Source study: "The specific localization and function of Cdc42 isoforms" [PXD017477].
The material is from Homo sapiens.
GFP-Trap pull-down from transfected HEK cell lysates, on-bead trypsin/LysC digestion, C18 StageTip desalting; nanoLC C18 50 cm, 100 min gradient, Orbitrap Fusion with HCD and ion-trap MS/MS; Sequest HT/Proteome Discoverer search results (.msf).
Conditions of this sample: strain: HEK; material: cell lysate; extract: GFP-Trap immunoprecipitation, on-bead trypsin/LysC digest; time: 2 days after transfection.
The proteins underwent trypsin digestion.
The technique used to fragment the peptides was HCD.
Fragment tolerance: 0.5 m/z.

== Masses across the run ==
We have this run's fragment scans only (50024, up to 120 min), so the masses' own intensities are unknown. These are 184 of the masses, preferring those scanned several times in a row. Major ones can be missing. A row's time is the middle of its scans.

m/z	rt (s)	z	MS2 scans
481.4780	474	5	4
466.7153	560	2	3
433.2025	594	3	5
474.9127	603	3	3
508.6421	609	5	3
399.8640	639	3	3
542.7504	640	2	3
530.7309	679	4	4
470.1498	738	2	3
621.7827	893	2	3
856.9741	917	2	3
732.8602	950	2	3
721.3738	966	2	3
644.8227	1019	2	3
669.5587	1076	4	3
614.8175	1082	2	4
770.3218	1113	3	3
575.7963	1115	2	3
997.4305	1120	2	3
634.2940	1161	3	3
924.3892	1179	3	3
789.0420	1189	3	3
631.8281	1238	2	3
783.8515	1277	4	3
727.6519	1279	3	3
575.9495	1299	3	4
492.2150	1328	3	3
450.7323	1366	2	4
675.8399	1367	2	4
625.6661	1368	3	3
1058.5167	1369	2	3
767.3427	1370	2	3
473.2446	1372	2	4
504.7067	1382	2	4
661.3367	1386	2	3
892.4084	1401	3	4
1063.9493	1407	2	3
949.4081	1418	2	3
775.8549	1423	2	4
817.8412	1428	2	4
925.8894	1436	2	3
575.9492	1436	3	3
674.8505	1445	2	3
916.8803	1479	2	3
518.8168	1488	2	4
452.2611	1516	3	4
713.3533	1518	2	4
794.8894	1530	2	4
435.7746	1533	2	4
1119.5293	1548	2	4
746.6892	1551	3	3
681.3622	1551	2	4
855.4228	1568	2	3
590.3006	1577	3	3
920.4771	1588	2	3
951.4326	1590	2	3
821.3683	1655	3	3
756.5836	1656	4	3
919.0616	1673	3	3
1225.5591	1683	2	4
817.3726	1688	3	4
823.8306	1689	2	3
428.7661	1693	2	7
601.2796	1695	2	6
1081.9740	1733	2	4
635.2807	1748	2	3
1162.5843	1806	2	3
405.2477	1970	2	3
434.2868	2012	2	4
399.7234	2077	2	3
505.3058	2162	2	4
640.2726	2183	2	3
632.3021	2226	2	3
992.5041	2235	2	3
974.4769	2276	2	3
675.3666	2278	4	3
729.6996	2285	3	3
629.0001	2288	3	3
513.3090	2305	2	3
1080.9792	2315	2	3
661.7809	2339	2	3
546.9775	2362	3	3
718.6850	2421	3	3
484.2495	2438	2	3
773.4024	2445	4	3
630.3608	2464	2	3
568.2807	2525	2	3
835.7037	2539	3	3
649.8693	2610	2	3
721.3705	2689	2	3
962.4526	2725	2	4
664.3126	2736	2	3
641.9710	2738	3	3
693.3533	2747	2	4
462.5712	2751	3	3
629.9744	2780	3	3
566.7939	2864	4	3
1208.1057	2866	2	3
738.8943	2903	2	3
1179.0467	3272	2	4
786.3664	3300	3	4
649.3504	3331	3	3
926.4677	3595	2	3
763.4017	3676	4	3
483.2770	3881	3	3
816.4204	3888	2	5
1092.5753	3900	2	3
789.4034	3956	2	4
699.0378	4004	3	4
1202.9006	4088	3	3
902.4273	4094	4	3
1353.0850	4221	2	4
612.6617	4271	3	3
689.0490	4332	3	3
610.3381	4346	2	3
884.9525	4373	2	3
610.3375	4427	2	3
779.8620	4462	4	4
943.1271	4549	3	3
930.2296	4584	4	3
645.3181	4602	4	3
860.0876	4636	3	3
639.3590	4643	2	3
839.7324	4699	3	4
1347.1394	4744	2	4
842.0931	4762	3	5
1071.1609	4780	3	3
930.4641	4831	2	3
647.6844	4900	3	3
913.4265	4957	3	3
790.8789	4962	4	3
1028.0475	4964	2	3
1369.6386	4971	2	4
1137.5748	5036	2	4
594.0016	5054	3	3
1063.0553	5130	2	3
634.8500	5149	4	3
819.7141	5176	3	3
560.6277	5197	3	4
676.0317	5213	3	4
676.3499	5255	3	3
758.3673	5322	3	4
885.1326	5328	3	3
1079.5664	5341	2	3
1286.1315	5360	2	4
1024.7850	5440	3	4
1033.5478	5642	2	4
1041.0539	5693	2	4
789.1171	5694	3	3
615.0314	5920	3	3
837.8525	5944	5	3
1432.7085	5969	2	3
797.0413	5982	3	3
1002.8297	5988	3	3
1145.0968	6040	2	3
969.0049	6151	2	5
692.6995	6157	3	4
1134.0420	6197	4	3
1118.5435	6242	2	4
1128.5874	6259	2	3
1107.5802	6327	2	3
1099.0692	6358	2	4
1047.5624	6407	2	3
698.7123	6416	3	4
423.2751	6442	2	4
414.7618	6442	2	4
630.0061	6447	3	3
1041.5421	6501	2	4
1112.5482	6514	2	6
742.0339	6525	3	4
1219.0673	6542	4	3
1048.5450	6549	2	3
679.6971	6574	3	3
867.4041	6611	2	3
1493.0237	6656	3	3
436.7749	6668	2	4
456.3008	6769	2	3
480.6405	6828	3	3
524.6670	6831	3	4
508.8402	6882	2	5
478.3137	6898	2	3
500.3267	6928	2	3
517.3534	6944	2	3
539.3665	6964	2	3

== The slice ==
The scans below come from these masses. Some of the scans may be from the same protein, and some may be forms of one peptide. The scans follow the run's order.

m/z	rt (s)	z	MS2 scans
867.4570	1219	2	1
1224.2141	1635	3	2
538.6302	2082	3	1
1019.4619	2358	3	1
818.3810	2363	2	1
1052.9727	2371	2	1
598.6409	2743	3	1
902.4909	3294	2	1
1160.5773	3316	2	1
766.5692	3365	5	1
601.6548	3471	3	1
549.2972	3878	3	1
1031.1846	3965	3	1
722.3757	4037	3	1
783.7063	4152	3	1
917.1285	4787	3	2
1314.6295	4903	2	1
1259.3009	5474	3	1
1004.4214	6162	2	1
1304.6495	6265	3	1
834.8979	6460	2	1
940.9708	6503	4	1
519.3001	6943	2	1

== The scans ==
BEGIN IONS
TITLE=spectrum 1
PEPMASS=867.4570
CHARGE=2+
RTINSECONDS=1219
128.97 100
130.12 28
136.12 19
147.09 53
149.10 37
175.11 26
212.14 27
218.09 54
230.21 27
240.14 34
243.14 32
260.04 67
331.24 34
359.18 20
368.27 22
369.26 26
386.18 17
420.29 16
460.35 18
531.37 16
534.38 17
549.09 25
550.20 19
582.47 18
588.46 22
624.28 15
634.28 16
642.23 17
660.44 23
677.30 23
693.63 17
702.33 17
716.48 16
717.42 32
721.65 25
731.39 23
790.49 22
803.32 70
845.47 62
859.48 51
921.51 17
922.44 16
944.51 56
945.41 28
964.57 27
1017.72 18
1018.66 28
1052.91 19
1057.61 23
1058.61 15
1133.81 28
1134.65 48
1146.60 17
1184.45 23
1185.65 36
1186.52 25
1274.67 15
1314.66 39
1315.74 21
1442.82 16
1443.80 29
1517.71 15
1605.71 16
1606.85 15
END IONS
Top candidate: KYQEQLVQEQELAK (0.99)
Source protein: Condensin-2 complex subunit D3 (NCAPD3, P42695)
Fragment matches:
- y1, 147.09
- y2, 218.09
- y3, 331.24
- y4, 460.35
- y5, 588.46
- y6, 717.42
- y7, 845.47
- y8, 944.51
- y9, 1057.61
- y10, 1185.65
- y11, 1314.66
- y12, 1442.82
- y13, 1605.71
- y13^2+, 803.32
- b3, 420.29
- b5, 677.30
- b6, 790.49
- b9, 1146.60
- b10, 1274.67
- b11^2+, 702.33
- b4-H2O, 531.37
- b5-NH3, 660.44
- Y immonium, 136.12
- y8 isotope, 945.41
- y9 isotope, 1058.61
- y10 isotope, 1186.52
- y11 isotope, 1315.74
- y13 isotope, 1606.85

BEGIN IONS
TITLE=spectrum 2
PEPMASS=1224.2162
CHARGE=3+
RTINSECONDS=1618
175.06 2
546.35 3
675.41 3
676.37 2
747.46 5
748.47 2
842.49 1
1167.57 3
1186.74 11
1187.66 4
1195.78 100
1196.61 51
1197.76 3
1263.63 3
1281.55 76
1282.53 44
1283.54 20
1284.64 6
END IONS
Top candidate: no peptide assigned

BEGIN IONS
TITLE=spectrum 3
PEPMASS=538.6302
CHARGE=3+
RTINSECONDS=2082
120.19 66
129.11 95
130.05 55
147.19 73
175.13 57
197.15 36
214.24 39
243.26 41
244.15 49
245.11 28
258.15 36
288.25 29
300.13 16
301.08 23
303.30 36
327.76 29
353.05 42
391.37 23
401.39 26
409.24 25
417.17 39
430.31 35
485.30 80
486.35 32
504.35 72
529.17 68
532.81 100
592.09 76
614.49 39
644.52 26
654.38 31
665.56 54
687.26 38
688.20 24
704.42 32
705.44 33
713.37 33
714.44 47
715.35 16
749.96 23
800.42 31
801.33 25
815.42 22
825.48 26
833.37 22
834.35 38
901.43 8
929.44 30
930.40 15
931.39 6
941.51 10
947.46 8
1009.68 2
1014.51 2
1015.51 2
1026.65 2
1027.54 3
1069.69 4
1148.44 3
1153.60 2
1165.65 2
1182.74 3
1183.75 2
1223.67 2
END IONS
Top candidate: QGVFSSLNHIVEKR (0.99)
Source protein: Integrator complex subunit 3 (INTS3, Q68E01)
Fragment matches:
- y1, 175.13
- y2, 303.30
- y5, 644.52
- y6^2+, 391.37
- y11^2+, 665.56
- b8, 833.37
- b8^2+, 417.17
- b8-H2O, 815.42
- y10^2+ or b11^2+, 592.09
- prec-H2O^3+, 532.81
- F immonium, 120.19

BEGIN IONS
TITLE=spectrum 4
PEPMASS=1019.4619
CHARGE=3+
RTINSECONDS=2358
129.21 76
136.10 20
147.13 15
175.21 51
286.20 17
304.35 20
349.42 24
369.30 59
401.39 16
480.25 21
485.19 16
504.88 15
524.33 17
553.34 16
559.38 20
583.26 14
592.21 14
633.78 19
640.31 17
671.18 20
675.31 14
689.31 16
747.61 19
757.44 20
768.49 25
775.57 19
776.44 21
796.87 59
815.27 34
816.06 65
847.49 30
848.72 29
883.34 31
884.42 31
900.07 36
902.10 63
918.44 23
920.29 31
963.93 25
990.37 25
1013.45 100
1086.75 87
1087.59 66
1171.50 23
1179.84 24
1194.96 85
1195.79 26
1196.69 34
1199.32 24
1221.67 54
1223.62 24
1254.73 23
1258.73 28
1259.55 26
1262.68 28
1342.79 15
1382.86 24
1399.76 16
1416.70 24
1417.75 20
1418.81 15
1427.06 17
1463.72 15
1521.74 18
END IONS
Top candidate: KYCSGTGWPSFSEAHGTSGSDESHTGILR via the M+2 peak (0.90)
Source protein: Methionine-R-sulfoxide reductase B2, mitochondrial (MSRB2, Q9Y3D2)
Fragment matches:
- y1, 175.21
- y3, 401.39
- y5, 559.38
- y14, 1416.70
- y21^2+, 1086.75
- y22^2+, 1179.84
- y28^2+, 1463.72
- b6, 640.31
- b7^2+, 349.42
- b8, 883.34
- y15-H2O^2+, 768.49
- y23-H2O^2+, 1199.32
- y12 or y24^2+, 1258.73
- Y immonium, 136.10
- y14 isotope, 1417.75

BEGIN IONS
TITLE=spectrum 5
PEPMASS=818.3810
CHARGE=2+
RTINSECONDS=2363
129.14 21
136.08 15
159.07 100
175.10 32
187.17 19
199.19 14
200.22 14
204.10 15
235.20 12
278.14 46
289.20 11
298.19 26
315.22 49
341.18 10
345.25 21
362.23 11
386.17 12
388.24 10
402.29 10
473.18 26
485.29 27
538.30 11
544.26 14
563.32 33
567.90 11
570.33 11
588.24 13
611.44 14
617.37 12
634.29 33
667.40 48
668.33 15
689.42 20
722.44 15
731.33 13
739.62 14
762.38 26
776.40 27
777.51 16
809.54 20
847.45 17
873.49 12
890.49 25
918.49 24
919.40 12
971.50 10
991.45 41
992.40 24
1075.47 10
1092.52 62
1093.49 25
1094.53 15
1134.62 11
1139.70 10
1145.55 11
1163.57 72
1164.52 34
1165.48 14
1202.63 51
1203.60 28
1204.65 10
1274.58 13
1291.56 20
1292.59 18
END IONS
Top candidate: SAWQATTQQAGLDCR (0.90)
Source protein: E3 ubiquitin-protein ligase ZNF598 (ZNF598, Q86UK7)
Fragment matches:
- y1, 175.10
- y2, 278.14
- y5, 563.32
- y6, 634.29
- y7, 762.38
- y8, 890.49
- y9, 991.45
- y10, 1092.52
- y11, 1163.57
- y12, 1291.56
- y13^2+, 739.62
- b3, 345.25
- b4, 473.18
- b5, 544.26
- y10-NH3, 1075.47
- y11-H2O, 1145.55
- y12-NH3, 1274.58
- a6 or y6-NH3, 617.37
- prec-H2O^2+, 809.54
- y9 isotope, 992.40
- y10 isotope, 1093.49
- y11 isotope, 1164.52
- y12 isotope, 1292.59

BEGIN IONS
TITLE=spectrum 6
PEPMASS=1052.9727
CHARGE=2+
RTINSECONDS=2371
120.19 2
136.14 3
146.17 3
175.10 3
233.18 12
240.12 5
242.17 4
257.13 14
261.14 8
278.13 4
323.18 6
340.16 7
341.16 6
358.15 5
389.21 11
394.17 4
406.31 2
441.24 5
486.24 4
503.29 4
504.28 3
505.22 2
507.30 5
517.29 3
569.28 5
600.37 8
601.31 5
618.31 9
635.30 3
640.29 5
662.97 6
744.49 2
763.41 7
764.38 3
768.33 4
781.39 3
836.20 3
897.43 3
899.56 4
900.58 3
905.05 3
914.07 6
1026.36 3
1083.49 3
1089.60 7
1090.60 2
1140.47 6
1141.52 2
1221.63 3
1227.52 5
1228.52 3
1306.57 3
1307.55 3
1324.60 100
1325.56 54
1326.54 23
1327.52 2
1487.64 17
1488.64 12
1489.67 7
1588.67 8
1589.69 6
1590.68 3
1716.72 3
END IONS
Top candidate: FIQQTYPSGGEEQAQYCR (0.90)
Source protein: Programmed cell death 6-interacting protein (PDCD6IP, Q8WUM4)
Fragment matches:
- y1, 175.10
- y2, 278.13
- y3, 441.24
- y4, 569.28
- y5, 640.29
- y6, 768.33
- y7, 897.43
- y8, 1026.36
- y9, 1083.49
- y10, 1140.47
- y11, 1227.52
- y12, 1324.60
- y12^2+, 662.97
- y13, 1487.64
- y13^2+, 744.49
- y14, 1588.67
- y15, 1716.72
- b3, 389.21
- b4, 517.29
- b5, 618.31
- b6, 781.39
- y12-H2O, 1306.57
- y12-NH3, 1307.55
- b5-H2O, 600.37
- b6-H2O, 763.41
- a2, 233.18
- Y immonium, 136.14
- y10 isotope, 1141.52
- y11 isotope, 1228.52
- y12 isotope, 1325.56
- y13 isotope, 1488.64
- y14 isotope, 1589.69

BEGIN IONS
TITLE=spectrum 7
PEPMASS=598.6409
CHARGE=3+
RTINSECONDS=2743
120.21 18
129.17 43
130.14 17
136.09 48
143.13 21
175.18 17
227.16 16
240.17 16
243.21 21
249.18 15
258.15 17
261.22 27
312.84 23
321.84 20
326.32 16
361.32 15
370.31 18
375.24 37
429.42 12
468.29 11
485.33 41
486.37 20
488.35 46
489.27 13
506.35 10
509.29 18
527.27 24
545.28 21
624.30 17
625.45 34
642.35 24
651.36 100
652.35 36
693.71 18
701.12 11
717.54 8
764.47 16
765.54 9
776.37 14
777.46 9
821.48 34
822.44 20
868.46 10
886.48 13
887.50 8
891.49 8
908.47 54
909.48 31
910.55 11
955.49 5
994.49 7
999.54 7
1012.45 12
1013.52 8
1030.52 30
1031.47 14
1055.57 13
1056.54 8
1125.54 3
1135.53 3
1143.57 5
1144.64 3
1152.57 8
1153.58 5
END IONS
Top candidate: EKGTEPPFSGIYLNNK (0.98)
Source protein: Methionine-R-sulfoxide reductase B2, mitochondrial (MSRB2, Q9Y3D2)
Fragment matches:
- y2, 261.22
- y3, 375.24
- y4, 488.35
- y5, 651.36
- y5^2+, 326.32
- y6, 764.47
- y7, 821.48
- y8, 908.47
- y9, 1055.57
- y10, 1152.57
- y11^2+, 625.45
- b2, 258.15
- b5, 545.28
- b6, 642.35
- b6^2+, 321.84
- b7^2+, 370.31
- b8, 886.48
- b10, 1030.52
- b11, 1143.57
- y1-H2O, 129.17
- y2-H2O, 243.21
- y8-NH3, 891.49
- y10-NH3, 1135.53
- b2-H2O, 240.17
- b5-H2O, 527.27
- b6-H2O, 624.30
- b8-H2O, 868.46
- b9-H2O, 955.49
- b11-H2O, 1125.54
- F immonium, 120.21
- Y immonium, 136.09
- y4 isotope, 489.27
- y5 isotope, 652.35
- y6 isotope, 765.54
- y7 isotope, 822.44
- b8 isotope, 887.50
- y8 isotope, 909.48
- b10 isotope, 1031.47
- y9 isotope, 1056.54
- b11 isotope, 1144.64
- y10 isotope, 1153.58

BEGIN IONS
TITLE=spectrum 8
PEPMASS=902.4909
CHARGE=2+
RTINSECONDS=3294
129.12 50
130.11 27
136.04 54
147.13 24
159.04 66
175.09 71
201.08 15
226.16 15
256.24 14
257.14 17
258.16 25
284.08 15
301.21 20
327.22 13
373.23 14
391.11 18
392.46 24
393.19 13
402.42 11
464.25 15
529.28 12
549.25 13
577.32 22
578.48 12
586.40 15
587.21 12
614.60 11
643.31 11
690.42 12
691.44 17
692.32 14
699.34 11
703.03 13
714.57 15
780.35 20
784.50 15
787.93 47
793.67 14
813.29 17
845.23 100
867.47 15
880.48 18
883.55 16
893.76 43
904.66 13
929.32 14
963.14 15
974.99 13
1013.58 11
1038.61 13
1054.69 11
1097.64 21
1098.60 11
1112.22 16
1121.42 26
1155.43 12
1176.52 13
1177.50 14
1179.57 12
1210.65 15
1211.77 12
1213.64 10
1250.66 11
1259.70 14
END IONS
Top candidate: DGQYLLTGGDRGVVVVR (0.99)
Source protein: Lipopolysaccharide-responsive and beige-like anchor protein (LRBA, P50851)
Fragment matches:
- y1, 175.09
- y3, 373.23
- y7, 784.50
- y10, 1013.58
- y12^2+, 614.60
- y16^2+, 845.23
- b3, 301.21
- b4, 464.25
- b5, 577.32
- b6, 690.42
- b11, 1176.52
- y2-H2O, 256.24
- y2-NH3, 257.14
- y11-NH3, 1097.64
- b3-NH3, 284.08
- prec-H2O^2+, 893.76
- Y immonium, 136.04
- y11-NH3 isotope, 1098.60

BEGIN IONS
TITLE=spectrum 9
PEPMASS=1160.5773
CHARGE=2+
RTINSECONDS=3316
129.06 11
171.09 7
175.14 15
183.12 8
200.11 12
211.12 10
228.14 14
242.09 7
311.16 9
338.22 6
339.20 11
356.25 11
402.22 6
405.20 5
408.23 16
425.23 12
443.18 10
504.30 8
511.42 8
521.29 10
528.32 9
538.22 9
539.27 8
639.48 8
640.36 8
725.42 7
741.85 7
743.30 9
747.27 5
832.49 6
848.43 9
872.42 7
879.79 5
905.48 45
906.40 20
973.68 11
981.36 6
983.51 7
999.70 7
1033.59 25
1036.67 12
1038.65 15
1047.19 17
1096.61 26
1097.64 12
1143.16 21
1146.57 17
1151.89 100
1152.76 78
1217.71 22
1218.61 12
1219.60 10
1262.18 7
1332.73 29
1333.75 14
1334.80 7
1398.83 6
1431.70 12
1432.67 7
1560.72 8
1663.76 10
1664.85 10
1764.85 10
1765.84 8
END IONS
Top candidate: QVQSLTCEVDALKGTNESLER (0.90)
Source protein: Vimentin (VIM, P08670)
Fragment matches:
- y1, 175.14
- y4, 504.30
- y6, 747.27
- y7, 848.43
- y8, 905.48
- y9, 1033.59
- y10, 1146.57
- y11, 1217.71
- y12, 1332.73
- y13, 1431.70
- y14, 1560.72
- y15, 1663.76
- y15^2+, 832.49
- y16, 1764.85
- y19^2+, 1047.19
- y20^2+, 1096.61
- b2, 228.14
- b3, 356.25
- b4, 443.18
- b2-NH3, 211.12
- b3-H2O, 338.22
- b3-NH3, 339.20
- b4-H2O, 425.23
- b5-H2O, 538.22
- b6-H2O, 639.48
- b7-NH3, 743.30
- b8-NH3, 872.42
- b13-NH3, 1398.83
- a2, 200.11
- a5, 528.32
- prec-H2O^2+, 1151.89
- y8 isotope, 906.40
- y11 isotope, 1218.61
- y12 isotope, 1333.75
- y13 isotope, 1432.67
- y15 isotope, 1664.85
- y16 isotope, 1765.84

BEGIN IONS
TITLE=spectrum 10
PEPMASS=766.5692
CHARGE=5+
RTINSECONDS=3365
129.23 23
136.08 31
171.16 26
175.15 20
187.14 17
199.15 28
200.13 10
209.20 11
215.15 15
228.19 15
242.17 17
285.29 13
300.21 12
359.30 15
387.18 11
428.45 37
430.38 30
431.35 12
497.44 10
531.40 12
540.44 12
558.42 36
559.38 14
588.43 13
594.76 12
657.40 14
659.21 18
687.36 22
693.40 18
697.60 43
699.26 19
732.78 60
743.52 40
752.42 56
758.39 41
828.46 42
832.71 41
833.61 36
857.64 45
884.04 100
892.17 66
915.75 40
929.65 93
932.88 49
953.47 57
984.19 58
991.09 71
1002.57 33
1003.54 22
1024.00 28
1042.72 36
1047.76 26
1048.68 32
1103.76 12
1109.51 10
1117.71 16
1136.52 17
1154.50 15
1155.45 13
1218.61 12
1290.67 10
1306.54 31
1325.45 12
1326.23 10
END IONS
Top candidate: VCPTCQQVLAHGDASSHQALHAARDDDFPSLQAIAR (0.90)
Source protein: E3 ubiquitin-protein ligase ZNF598 (ZNF598, Q86UK7)
Fragment matches:
- y1, 175.15
- y3, 359.30
- y4, 430.38
- y5, 558.42
- y7, 758.39
- y8^2+, 428.45
- y9, 1002.57
- y10, 1117.71
- y16^2+, 892.17
- y18^2+, 984.19
- y19^3+, 699.26
- y25^2+, 1325.45
- y25^3+, 884.04
- y26^3+, 929.65
- y27^3+, 953.47
- y28^3+, 991.09
- y31^3+, 1109.51
- b3, 300.21
- b24^3+, 828.46
- y2-H2O, 228.19
- y5-H2O, 540.44
- y13^2+ or b22^3+, 752.42
- b20^2+ or y29^3+, 1024.00
- y5 isotope, 559.38
- y9 isotope, 1003.54

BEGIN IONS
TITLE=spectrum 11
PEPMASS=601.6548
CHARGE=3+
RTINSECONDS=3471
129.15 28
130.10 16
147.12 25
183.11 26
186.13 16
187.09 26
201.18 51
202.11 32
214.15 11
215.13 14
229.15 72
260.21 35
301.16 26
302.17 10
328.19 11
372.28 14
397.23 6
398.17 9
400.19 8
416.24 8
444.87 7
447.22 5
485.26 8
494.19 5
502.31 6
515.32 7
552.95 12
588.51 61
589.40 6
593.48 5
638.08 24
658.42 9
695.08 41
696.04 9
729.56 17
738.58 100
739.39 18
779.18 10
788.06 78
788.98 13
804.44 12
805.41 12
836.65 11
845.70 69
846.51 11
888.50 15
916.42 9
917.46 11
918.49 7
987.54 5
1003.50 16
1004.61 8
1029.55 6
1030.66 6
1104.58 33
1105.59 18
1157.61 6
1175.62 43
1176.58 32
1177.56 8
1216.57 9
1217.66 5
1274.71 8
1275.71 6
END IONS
Top candidate: LDVSNVATDTERLELK (0.99)
Source protein: Lipopolysaccharide-responsive and beige-like anchor protein (LRBA, P50851)
Fragment matches:
- y1, 147.12
- y2, 260.21
- y5, 658.42
- y7, 888.50
- y7^2+, 444.87
- y8, 1003.50
- y9, 1104.58
- y9^2+, 552.95
- y10, 1175.62
- y10^2+, 588.51
- y11, 1274.71
- y11^2+, 638.08
- y12^2+, 695.08
- y13^2+, 738.58
- y14^2+, 788.06
- y15^2+, 845.70
- b2, 229.15
- b3, 328.19
- y1-H2O, 129.15
- y3-NH3, 372.28
- y4-NH3, 485.26
- y10-H2O, 1157.61
- y13-H2O^2+, 729.56
- y15-H2O^2+, 836.65
- b4-H2O, 397.23
- a2, 201.18
- y8 isotope, 1004.61
- y9 isotope, 1105.59
- y10 isotope, 1176.58
- y11 isotope, 1275.71

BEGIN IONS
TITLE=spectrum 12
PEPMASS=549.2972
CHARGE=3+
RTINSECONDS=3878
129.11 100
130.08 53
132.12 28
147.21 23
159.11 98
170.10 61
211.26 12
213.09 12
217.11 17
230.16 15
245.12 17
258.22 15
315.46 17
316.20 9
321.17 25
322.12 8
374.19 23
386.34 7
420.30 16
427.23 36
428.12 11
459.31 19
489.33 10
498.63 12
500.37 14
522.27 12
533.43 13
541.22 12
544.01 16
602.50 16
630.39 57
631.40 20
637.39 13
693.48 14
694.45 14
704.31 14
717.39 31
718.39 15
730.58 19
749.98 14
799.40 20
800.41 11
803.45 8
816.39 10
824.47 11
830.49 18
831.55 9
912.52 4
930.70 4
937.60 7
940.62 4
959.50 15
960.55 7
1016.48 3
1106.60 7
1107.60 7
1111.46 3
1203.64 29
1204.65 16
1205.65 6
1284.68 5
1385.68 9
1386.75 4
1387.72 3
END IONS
Top candidate: WAGKPFELSPLVCAK (0.90)
Source protein: Zinc finger C3HC-type protein 1 (ZC3HC1, Q86WB0)
Fragment matches:
- y1, 147.21
- y3, 321.17
- y4, 420.30
- y5, 533.43
- y6, 630.39
- y7, 717.39
- y8, 830.49
- y9, 959.50
- y10, 1106.60
- y11, 1203.64
- y11^2+, 602.50
- y14^2+, 730.58
- b2, 258.22
- b7, 816.39
- b9, 1016.48
- y1-H2O, 129.11
- b5-H2O, 522.27
- b7-NH3, 799.40
- b8-NH3, 912.52
- a2, 230.16
- W immonium, 159.11
- y6 isotope, 631.40
- y7 isotope, 718.39
- b7-NH3 isotope, 800.41
- y8 isotope, 831.55
- y9 isotope, 960.55
- y11 isotope, 1204.65

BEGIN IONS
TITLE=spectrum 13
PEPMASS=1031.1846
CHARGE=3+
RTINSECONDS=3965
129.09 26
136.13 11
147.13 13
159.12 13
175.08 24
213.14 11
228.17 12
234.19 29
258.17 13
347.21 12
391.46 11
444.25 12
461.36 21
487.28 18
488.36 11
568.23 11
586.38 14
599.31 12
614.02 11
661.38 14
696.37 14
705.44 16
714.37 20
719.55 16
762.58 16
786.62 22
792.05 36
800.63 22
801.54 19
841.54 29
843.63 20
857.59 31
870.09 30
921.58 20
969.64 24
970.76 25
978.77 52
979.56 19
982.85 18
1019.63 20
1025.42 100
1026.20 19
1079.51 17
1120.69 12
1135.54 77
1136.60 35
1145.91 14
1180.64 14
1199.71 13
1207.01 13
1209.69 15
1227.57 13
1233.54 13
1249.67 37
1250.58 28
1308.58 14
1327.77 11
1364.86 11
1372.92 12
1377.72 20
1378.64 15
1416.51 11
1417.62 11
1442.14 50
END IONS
Top candidate: QGREQNKPDSSPLYIQN[+0.9840]PFETSLNISK (0.80); else QGREQNKPDSSPLYIQNPFETSLNISK via the M+1 peak (0.10)
Source protein: Poly(A) RNA polymerase, mitochondrial (MTPAP, Q9NVV4)
Fragment matches under the best match:
- y1, 147.13
- y2, 234.19
- y3, 347.21
- y4, 461.36
- y6, 661.38
- y7, 762.58
- y10, 1135.54
- y25^3+, 969.64
- b5, 599.31
- b7, 841.54
- b11, 1227.57
- b13^2+, 719.55
- b15^2+, 857.59
- b17^2+, 978.77
- y1-H2O, 129.09
- y4-NH3, 444.25
- y11-NH3, 1233.54
- b6-NH3, 696.37
- b11-H2O, 1209.69
- b14-H2O^2+, 792.05
- b16^2+ or b8-NH3, 921.58
- prec-H2O^3+, 1025.42
- Y immonium, 136.13
- y10 isotope, 1136.60

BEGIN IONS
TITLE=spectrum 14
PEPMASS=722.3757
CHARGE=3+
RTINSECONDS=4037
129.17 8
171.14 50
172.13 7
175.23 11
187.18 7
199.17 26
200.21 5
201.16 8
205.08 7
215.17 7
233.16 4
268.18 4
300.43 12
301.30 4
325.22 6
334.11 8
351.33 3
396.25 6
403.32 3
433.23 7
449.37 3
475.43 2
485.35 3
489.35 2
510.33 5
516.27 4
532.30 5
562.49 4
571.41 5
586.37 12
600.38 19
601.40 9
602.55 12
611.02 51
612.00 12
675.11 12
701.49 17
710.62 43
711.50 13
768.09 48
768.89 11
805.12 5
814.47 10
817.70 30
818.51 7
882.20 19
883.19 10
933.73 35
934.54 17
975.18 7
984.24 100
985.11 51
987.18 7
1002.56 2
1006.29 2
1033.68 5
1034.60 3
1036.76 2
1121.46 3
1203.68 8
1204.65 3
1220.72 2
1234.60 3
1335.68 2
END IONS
Top candidate: VVTCEVDAQPPELGRPLWR (0.90)
Source protein: Catechol O-methyltransferase domain-containing protein 1 (COMTD1, Q86VU5)
Fragment matches:
- y1, 175.23
- y4, 571.41
- y7^2+, 449.37
- y9^2+, 562.49
- y10, 1220.72
- y10^2+, 611.02
- y11^2+, 675.11
- y12^2+, 710.62
- y13^2+, 768.09
- y14^2+, 817.70
- y15^2+, 882.20
- y16^2+, 933.73
- y17^2+, 984.24
- y18^2+, 1033.68
- b2, 199.17
- b3, 300.43
- b4, 403.32
- b5, 532.30
- y12-H2O^2+, 701.49
- y17-H2O^2+, 975.18
- b18-H2O^2+, 987.18
- a2, 171.14

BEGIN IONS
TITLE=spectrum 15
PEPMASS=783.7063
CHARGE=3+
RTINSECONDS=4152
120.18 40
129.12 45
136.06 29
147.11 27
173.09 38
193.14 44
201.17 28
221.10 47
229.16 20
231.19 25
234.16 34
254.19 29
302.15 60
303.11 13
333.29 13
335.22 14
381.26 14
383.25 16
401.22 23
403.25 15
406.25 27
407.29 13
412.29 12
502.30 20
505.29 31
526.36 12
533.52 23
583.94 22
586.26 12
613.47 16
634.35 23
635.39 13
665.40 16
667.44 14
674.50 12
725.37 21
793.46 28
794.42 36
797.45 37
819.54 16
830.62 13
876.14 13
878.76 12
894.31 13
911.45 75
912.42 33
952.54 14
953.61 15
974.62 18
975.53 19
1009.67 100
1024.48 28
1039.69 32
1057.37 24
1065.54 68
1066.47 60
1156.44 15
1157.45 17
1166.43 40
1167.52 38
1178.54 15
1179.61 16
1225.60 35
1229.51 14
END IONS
Top candidate: ATVECVKDQFGFINYEVGDSK (0.90)
Source protein: Cold shock domain-containing protein E1 (CSDE1, O75534)
Fragment matches:
- y1, 147.11
- y2, 234.16
- y4, 406.25
- y5, 505.29
- y6, 634.35
- y7, 797.45
- y8, 911.45
- y9, 1024.48
- y10^2+, 586.26
- y18^2+, 1039.69
- b2, 173.09
- b4, 401.22
- b11, 1178.54
- y1-H2O, 129.12
- b3-H2O, 254.19
- b4-H2O, 383.25
- F immonium, 120.18
- Y immonium, 136.06
- y8 isotope, 912.42

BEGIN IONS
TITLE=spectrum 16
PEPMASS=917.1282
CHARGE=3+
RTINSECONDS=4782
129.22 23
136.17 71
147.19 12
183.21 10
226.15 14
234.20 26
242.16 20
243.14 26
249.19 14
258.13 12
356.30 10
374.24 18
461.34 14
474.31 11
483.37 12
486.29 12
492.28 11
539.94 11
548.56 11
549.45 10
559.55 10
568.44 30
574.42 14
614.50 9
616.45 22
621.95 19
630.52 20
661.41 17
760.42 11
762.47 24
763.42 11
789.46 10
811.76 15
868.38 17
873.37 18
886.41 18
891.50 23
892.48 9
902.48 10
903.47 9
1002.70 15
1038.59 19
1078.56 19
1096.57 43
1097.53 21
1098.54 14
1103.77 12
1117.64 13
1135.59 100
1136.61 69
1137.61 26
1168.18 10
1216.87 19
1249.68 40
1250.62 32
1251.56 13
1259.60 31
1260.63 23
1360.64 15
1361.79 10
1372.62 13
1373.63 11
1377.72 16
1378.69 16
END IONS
Top candidate: EQNKPDSSPLYIQNPFETSLNISK (0.99)
Source protein: Poly(A) RNA polymerase, mitochondrial (MTPAP, Q9NVV4)
Fragment matches:
- y1, 147.19
- y2, 234.20
- y4, 461.34
- y5, 574.42
- y6, 661.41
- y7, 762.47
- y8, 891.50
- y9, 1038.59
- y10, 1135.59
- y10^2+, 568.44
- y11, 1249.68
- y12, 1377.72
- b2, 258.13
- b8, 886.41
- b9^2+, 492.28
- b10, 1096.57
- b11, 1259.60
- b11^2+, 630.52
- b12, 1372.62
- y10-H2O, 1117.64
- b8-H2O, 868.38
- b10-H2O, 1078.56
- Y immonium, 136.17
- y7 isotope, 763.42
- y8 isotope, 892.48
- b10 isotope, 1097.53
- y10 isotope, 1136.61
- y11 isotope, 1250.62
- b11 isotope, 1260.63
- b12 isotope, 1373.63
- y12 isotope, 1378.69

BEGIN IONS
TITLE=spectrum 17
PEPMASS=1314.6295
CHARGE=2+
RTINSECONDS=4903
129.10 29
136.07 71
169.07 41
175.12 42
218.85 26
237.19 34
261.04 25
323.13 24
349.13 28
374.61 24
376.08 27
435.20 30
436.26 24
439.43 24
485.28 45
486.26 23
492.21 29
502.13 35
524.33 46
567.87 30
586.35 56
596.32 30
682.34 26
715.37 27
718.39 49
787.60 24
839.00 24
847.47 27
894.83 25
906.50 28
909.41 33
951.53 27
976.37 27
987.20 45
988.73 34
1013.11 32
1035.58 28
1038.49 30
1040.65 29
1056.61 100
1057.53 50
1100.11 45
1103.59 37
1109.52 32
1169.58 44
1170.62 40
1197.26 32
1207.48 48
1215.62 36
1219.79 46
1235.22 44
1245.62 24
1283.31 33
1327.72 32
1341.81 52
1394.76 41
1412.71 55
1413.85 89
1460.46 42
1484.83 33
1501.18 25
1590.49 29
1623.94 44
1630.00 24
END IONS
Top candidate: YTYGQSSMSPLPQMPIQTLQDNK via the M+1 peak (0.85)
Source protein: Forkhead box protein O1 (FOXO1, Q12778)
Fragment matches:
- y2, 261.04
- y3, 376.08
- y6, 718.39
- y9, 1056.61
- y12, 1412.71
- b4, 485.28
- b11, 1215.62
- y1-H2O, 129.10
- y9-H2O, 1038.49
- b5-NH3, 596.32
- b6-H2O, 682.34
- a2, 237.19
- y9 isotope, 1057.53

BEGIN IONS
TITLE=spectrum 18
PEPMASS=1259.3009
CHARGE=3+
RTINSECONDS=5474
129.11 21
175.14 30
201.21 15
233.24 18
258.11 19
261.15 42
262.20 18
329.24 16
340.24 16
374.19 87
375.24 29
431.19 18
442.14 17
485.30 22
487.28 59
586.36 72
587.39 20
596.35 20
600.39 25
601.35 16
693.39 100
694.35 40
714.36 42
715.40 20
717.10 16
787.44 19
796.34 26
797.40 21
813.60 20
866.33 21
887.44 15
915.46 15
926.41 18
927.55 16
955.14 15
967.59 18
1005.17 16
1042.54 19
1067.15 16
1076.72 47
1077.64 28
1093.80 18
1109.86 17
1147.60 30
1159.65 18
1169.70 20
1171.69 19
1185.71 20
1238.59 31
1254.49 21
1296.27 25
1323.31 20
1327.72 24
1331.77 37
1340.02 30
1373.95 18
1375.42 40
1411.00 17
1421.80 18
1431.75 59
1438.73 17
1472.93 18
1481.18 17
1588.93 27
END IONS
Top candidate: IFLLIQSVLASSADADHSPSSQ[+0.9840]GSSEAPASQPPPQVR (0.75)
Source protein: Condensin-2 complex subunit D3 (NCAPD3, P42695), if the peptide is right
Fragment matches:
- y1, 175.14
- y5, 596.35
- y6, 693.39
- y10, 1076.72
- y11, 1147.60
- y23^2+, 1159.65
- y26^2+, 1296.27
- y27^2+, 1340.02
- y28^2+, 1375.42
- y29^2+, 1431.75
- y30^2+, 1481.18
- y32^2+, 1588.93
- b2, 261.15
- b3, 374.19
- b4, 487.28
- b5, 600.39
- b11, 1185.71
- a2, 233.24
- b3 isotope, 375.24
- y6 isotope, 694.35
- y10 isotope, 1077.64

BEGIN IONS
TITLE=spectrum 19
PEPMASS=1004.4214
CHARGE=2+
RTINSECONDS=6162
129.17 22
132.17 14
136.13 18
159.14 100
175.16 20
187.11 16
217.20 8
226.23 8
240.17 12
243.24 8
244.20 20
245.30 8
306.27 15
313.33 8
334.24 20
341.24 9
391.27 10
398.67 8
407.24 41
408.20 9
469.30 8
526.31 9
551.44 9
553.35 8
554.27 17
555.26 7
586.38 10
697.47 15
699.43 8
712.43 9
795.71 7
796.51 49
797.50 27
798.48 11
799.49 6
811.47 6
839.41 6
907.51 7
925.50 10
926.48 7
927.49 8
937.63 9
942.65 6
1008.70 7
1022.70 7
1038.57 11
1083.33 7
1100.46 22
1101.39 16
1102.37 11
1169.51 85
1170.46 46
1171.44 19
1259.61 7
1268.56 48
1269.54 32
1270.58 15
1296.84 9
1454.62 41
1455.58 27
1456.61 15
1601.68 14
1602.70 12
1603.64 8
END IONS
Top candidate: YGWFWVCPGGGD[-18.0106]ICM[+15.9949]YR (0.35)
Source protein: Zinc finger CCCH domain-containing protein 15 (ZC3H15, Q8WU90), if the peptide is right
Fragment matches:
- y1, 175.16
- y11, 1169.51
- y12, 1268.56
- y13, 1454.62
- y14, 1601.68
- b3, 407.24
- b4, 554.27
- b6, 839.41
- a4, 526.31
- a5, 712.43
- a6, 811.47
- W immonium, 159.14
- b3 isotope, 408.20
- b4 isotope, 555.26
- y11 isotope, 1170.46
- y12 isotope, 1269.54
- y13 isotope, 1455.58
- y14 isotope, 1602.70

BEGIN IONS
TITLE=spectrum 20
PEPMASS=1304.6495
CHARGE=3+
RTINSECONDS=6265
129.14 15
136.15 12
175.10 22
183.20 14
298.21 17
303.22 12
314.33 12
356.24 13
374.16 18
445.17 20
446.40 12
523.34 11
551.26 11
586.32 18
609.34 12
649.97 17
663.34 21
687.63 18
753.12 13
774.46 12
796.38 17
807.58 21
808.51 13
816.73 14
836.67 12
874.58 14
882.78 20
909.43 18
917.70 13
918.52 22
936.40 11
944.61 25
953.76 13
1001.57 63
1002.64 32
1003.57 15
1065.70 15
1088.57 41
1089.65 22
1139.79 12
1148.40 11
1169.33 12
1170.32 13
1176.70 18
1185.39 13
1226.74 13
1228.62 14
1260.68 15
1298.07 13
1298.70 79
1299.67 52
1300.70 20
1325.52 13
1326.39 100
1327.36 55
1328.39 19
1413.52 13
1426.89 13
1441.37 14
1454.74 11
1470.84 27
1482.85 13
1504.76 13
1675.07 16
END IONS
Top candidate: QTIAHQQQQLTNLQMAAVTMGFGDPLSPLQSMAAQR via the M+1 peak (0.85)
Source protein: Poly(U)-binding-splicing factor PUF60 (PUF60, Q9UHX1)
Fragment matches:
- y1, 175.10
- y2, 303.22
- y3, 374.16
- y4, 445.17
- y6, 663.34
- y9, 1001.57
- y10, 1088.57
- y12, 1298.70
- y12^2+, 649.97
- y13, 1413.52
- y14, 1470.84
- y16, 1675.07
- b5, 551.26
- b7, 807.58
- b10, 1176.70
- b13, 1504.76
- b13^2+, 753.12
- b15^2+, 882.78
- y3-H2O, 356.24
- y7-NH3, 774.46
- y21-H2O^2+, 1065.70
- a5 or b9-H2O^2+, 523.34
- b17^2+ or y18^2+, 953.76
- y24^2+ or b11-NH3, 1260.68
- b7 isotope, 808.51
- y9 isotope, 1002.64
- y10 isotope, 1089.65
- y12 isotope, 1299.67

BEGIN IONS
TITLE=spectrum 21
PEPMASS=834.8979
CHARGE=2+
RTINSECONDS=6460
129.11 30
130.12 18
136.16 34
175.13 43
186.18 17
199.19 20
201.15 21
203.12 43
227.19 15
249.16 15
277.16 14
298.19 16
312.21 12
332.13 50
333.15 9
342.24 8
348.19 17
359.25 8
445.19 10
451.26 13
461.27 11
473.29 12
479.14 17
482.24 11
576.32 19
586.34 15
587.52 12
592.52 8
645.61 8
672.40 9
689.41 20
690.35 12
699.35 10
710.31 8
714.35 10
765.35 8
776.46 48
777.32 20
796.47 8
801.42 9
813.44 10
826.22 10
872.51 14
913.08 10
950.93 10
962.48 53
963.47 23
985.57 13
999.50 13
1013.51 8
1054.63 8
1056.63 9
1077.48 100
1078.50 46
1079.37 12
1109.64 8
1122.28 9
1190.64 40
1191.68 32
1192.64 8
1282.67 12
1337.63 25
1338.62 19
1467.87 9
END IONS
Top candidate: MAEFLDWSLCNLAR (0.90)
Source protein: Tubulin-specific chaperone D (TBCD, Q9BTW9)
Fragment matches:
- y3, 359.25
- y4, 473.29
- y5, 576.32
- y6, 689.41
- y7, 776.46
- y8, 962.48
- y9, 1077.48
- y10, 1190.64
- y11, 1337.63
- b2, 203.12
- b3, 332.13
- b4, 479.14
- y3-NH3, 342.24
- y6-NH3, 672.40
- b4-H2O, 461.27
- a4, 451.26
- y1 or a2, 175.13
- prec-H2O^2+, 826.22
- y6 isotope, 690.35
- y7 isotope, 777.32
- y8 isotope, 963.47
- y9 isotope, 1078.50
- y10 isotope, 1191.68
- y11 isotope, 1338.62

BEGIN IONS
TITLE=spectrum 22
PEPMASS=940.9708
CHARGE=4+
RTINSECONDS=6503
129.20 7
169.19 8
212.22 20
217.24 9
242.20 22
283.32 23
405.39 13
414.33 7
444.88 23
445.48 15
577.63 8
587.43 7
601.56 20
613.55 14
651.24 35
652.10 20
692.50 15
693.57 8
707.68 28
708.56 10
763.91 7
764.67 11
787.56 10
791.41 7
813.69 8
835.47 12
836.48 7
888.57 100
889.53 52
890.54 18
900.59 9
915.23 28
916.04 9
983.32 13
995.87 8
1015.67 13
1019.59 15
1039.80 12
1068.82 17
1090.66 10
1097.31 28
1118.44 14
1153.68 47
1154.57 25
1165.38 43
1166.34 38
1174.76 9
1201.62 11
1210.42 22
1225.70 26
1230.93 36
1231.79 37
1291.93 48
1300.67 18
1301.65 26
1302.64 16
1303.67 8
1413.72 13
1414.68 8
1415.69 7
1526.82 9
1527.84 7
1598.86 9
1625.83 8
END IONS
Top candidate: MLQEDELRDAVLLVFANKQDMPNAMPVSELTDK (0.90)
Source protein: ADP-ribosylation factor 5 (ARF5, P84085)
Fragment matches:
- y6, 692.50
- y7, 791.41
- y8, 888.57
- y8^2+, 444.88
- y9, 1019.59
- y10, 1090.66
- y12, 1301.65
- y19^2+, 1068.82
- y20^2+, 1118.44
- y21^2+, 1174.76
- b8, 1015.67
- b10, 1201.62
- b10^2+, 601.56
- b11, 1300.67
- b12, 1413.72
- b12^2+, 707.68
- b13, 1526.82
- b13^2+, 763.91
- b14, 1625.83
- b14^2+, 813.69
- b20^2+, 1165.38
- b21^2+, 1230.93
- y1-H2O, 129.20
- y5-H2O, 587.43
- a2, 217.24
- b11^2+ or y12^2+, 651.24
- y6 isotope, 693.57
- y8 isotope, 889.53
- y12 isotope, 1302.64
- b12 isotope, 1414.68
- b13 isotope, 1527.84

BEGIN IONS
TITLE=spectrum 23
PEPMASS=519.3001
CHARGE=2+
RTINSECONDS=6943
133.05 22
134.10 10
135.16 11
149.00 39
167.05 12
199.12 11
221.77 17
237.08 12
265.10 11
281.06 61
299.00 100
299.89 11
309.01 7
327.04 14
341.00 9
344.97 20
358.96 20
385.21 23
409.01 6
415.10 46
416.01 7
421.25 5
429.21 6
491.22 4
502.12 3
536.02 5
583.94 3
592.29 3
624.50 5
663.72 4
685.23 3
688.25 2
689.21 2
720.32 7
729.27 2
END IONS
Top candidate: LQGKVPMHK (0.40)
Source protein: Steroid hormone receptor ERR2 (ESRRB, O95718), if the peptide is right
Fragment matches:
- y3, 415.10
- b3, 299.00
- b3-H2O, 281.06
- y3 isotope, 416.01

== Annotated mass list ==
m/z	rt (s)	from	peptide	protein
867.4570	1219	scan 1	KYQEQLVQEQELAK	NCAPD3
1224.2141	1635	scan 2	unknown	-
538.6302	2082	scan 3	QGVFSSLNHIVEKR	INTS3
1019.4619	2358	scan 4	KYCSGTGWPSFSEAHGTSGSDESHTGILR via the M+2 peak	MSRB2
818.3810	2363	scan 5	SAWQATTQQAGLDCR	ZNF598
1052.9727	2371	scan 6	FIQQTYPSGGEEQAQYCR	PDCD6IP
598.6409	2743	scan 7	EKGTEPPFSGIYLNNK	MSRB2
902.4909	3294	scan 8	DGQYLLTGGDRGVVVVR	LRBA
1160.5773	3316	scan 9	QVQSLTCEVDALKGTNESLER	VIM
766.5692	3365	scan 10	VCPTCQQVLAHGDASSHQALHAARDDDFPSLQAIAR	ZNF598
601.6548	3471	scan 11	LDVSNVATDTERLELK	LRBA
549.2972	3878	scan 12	WAGKPFELSPLVCAK	ZC3HC1
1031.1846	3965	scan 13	QGREQNKPDSSPLYIQN[+0.9840]PFETSLNISK (modification uncertain)	MTPAP
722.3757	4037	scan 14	VVTCEVDAQPPELGRPLWR	COMTD1
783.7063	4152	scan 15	ATVECVKDQFGFINYEVGDSK	CSDE1
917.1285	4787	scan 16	EQNKPDSSPLYIQNPFETSLNISK	MTPAP
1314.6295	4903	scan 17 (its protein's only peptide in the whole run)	YTYGQSSMSPLPQMPIQTLQDNK via the M+1 peak	FOXO1 (rests on one peptide)
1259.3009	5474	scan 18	IFLLIQSVLASSADADHSPSSQ[+0.9840]GSSEAPASQPPPQVR (uncertain)	NCAPD3, if the peptide is right
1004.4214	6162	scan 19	YGWFWVCPGGGD[-18.0106]ICM[+15.9949]YR (only a guess)	ZC3H15, if the peptide is right
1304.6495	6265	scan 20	QTIAHQQQQLTNLQMAAVTMGFGDPLSPLQSMAAQR via the M+1 peak	PUF60
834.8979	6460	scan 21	MAEFLDWSLCNLAR	TBCD
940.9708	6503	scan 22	MLQEDELRDAVLLVFANKQDMPNAMPVSELTDK	ARF5
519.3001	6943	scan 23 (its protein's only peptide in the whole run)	LQGKVPMHK (only a guess)	ESRRB, if the peptide is right (rests on one peptide)

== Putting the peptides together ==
- Scans 4 and 7: 2 peptides of Methionine-R-sulfoxide reductase B2, mitochondrial (MSRB2, Q9Y3D2). These scans cover residues 68-83 and 103-131 of its 182 residues.
- Scans 5 and 10: 2 peptides of E3 ubiquitin-protein ligase ZNF598 (ZNF598, Q86UK7). These scans cover residues 851-901 of its 904 residues.
- Scans 8 and 11: 2 peptides of Lipopolysaccharide-responsive and beige-like anchor protein (LRBA, P50851). These scans cover residues 1244-1259 and 2790-2806 of its 2863 residues.
- Scans 13 and 16: 2 peptides of Poly(A) RNA polymerase, mitochondrial (MTPAP, Q9NVV4). These scans cover residues 462-488 of its 582 residues.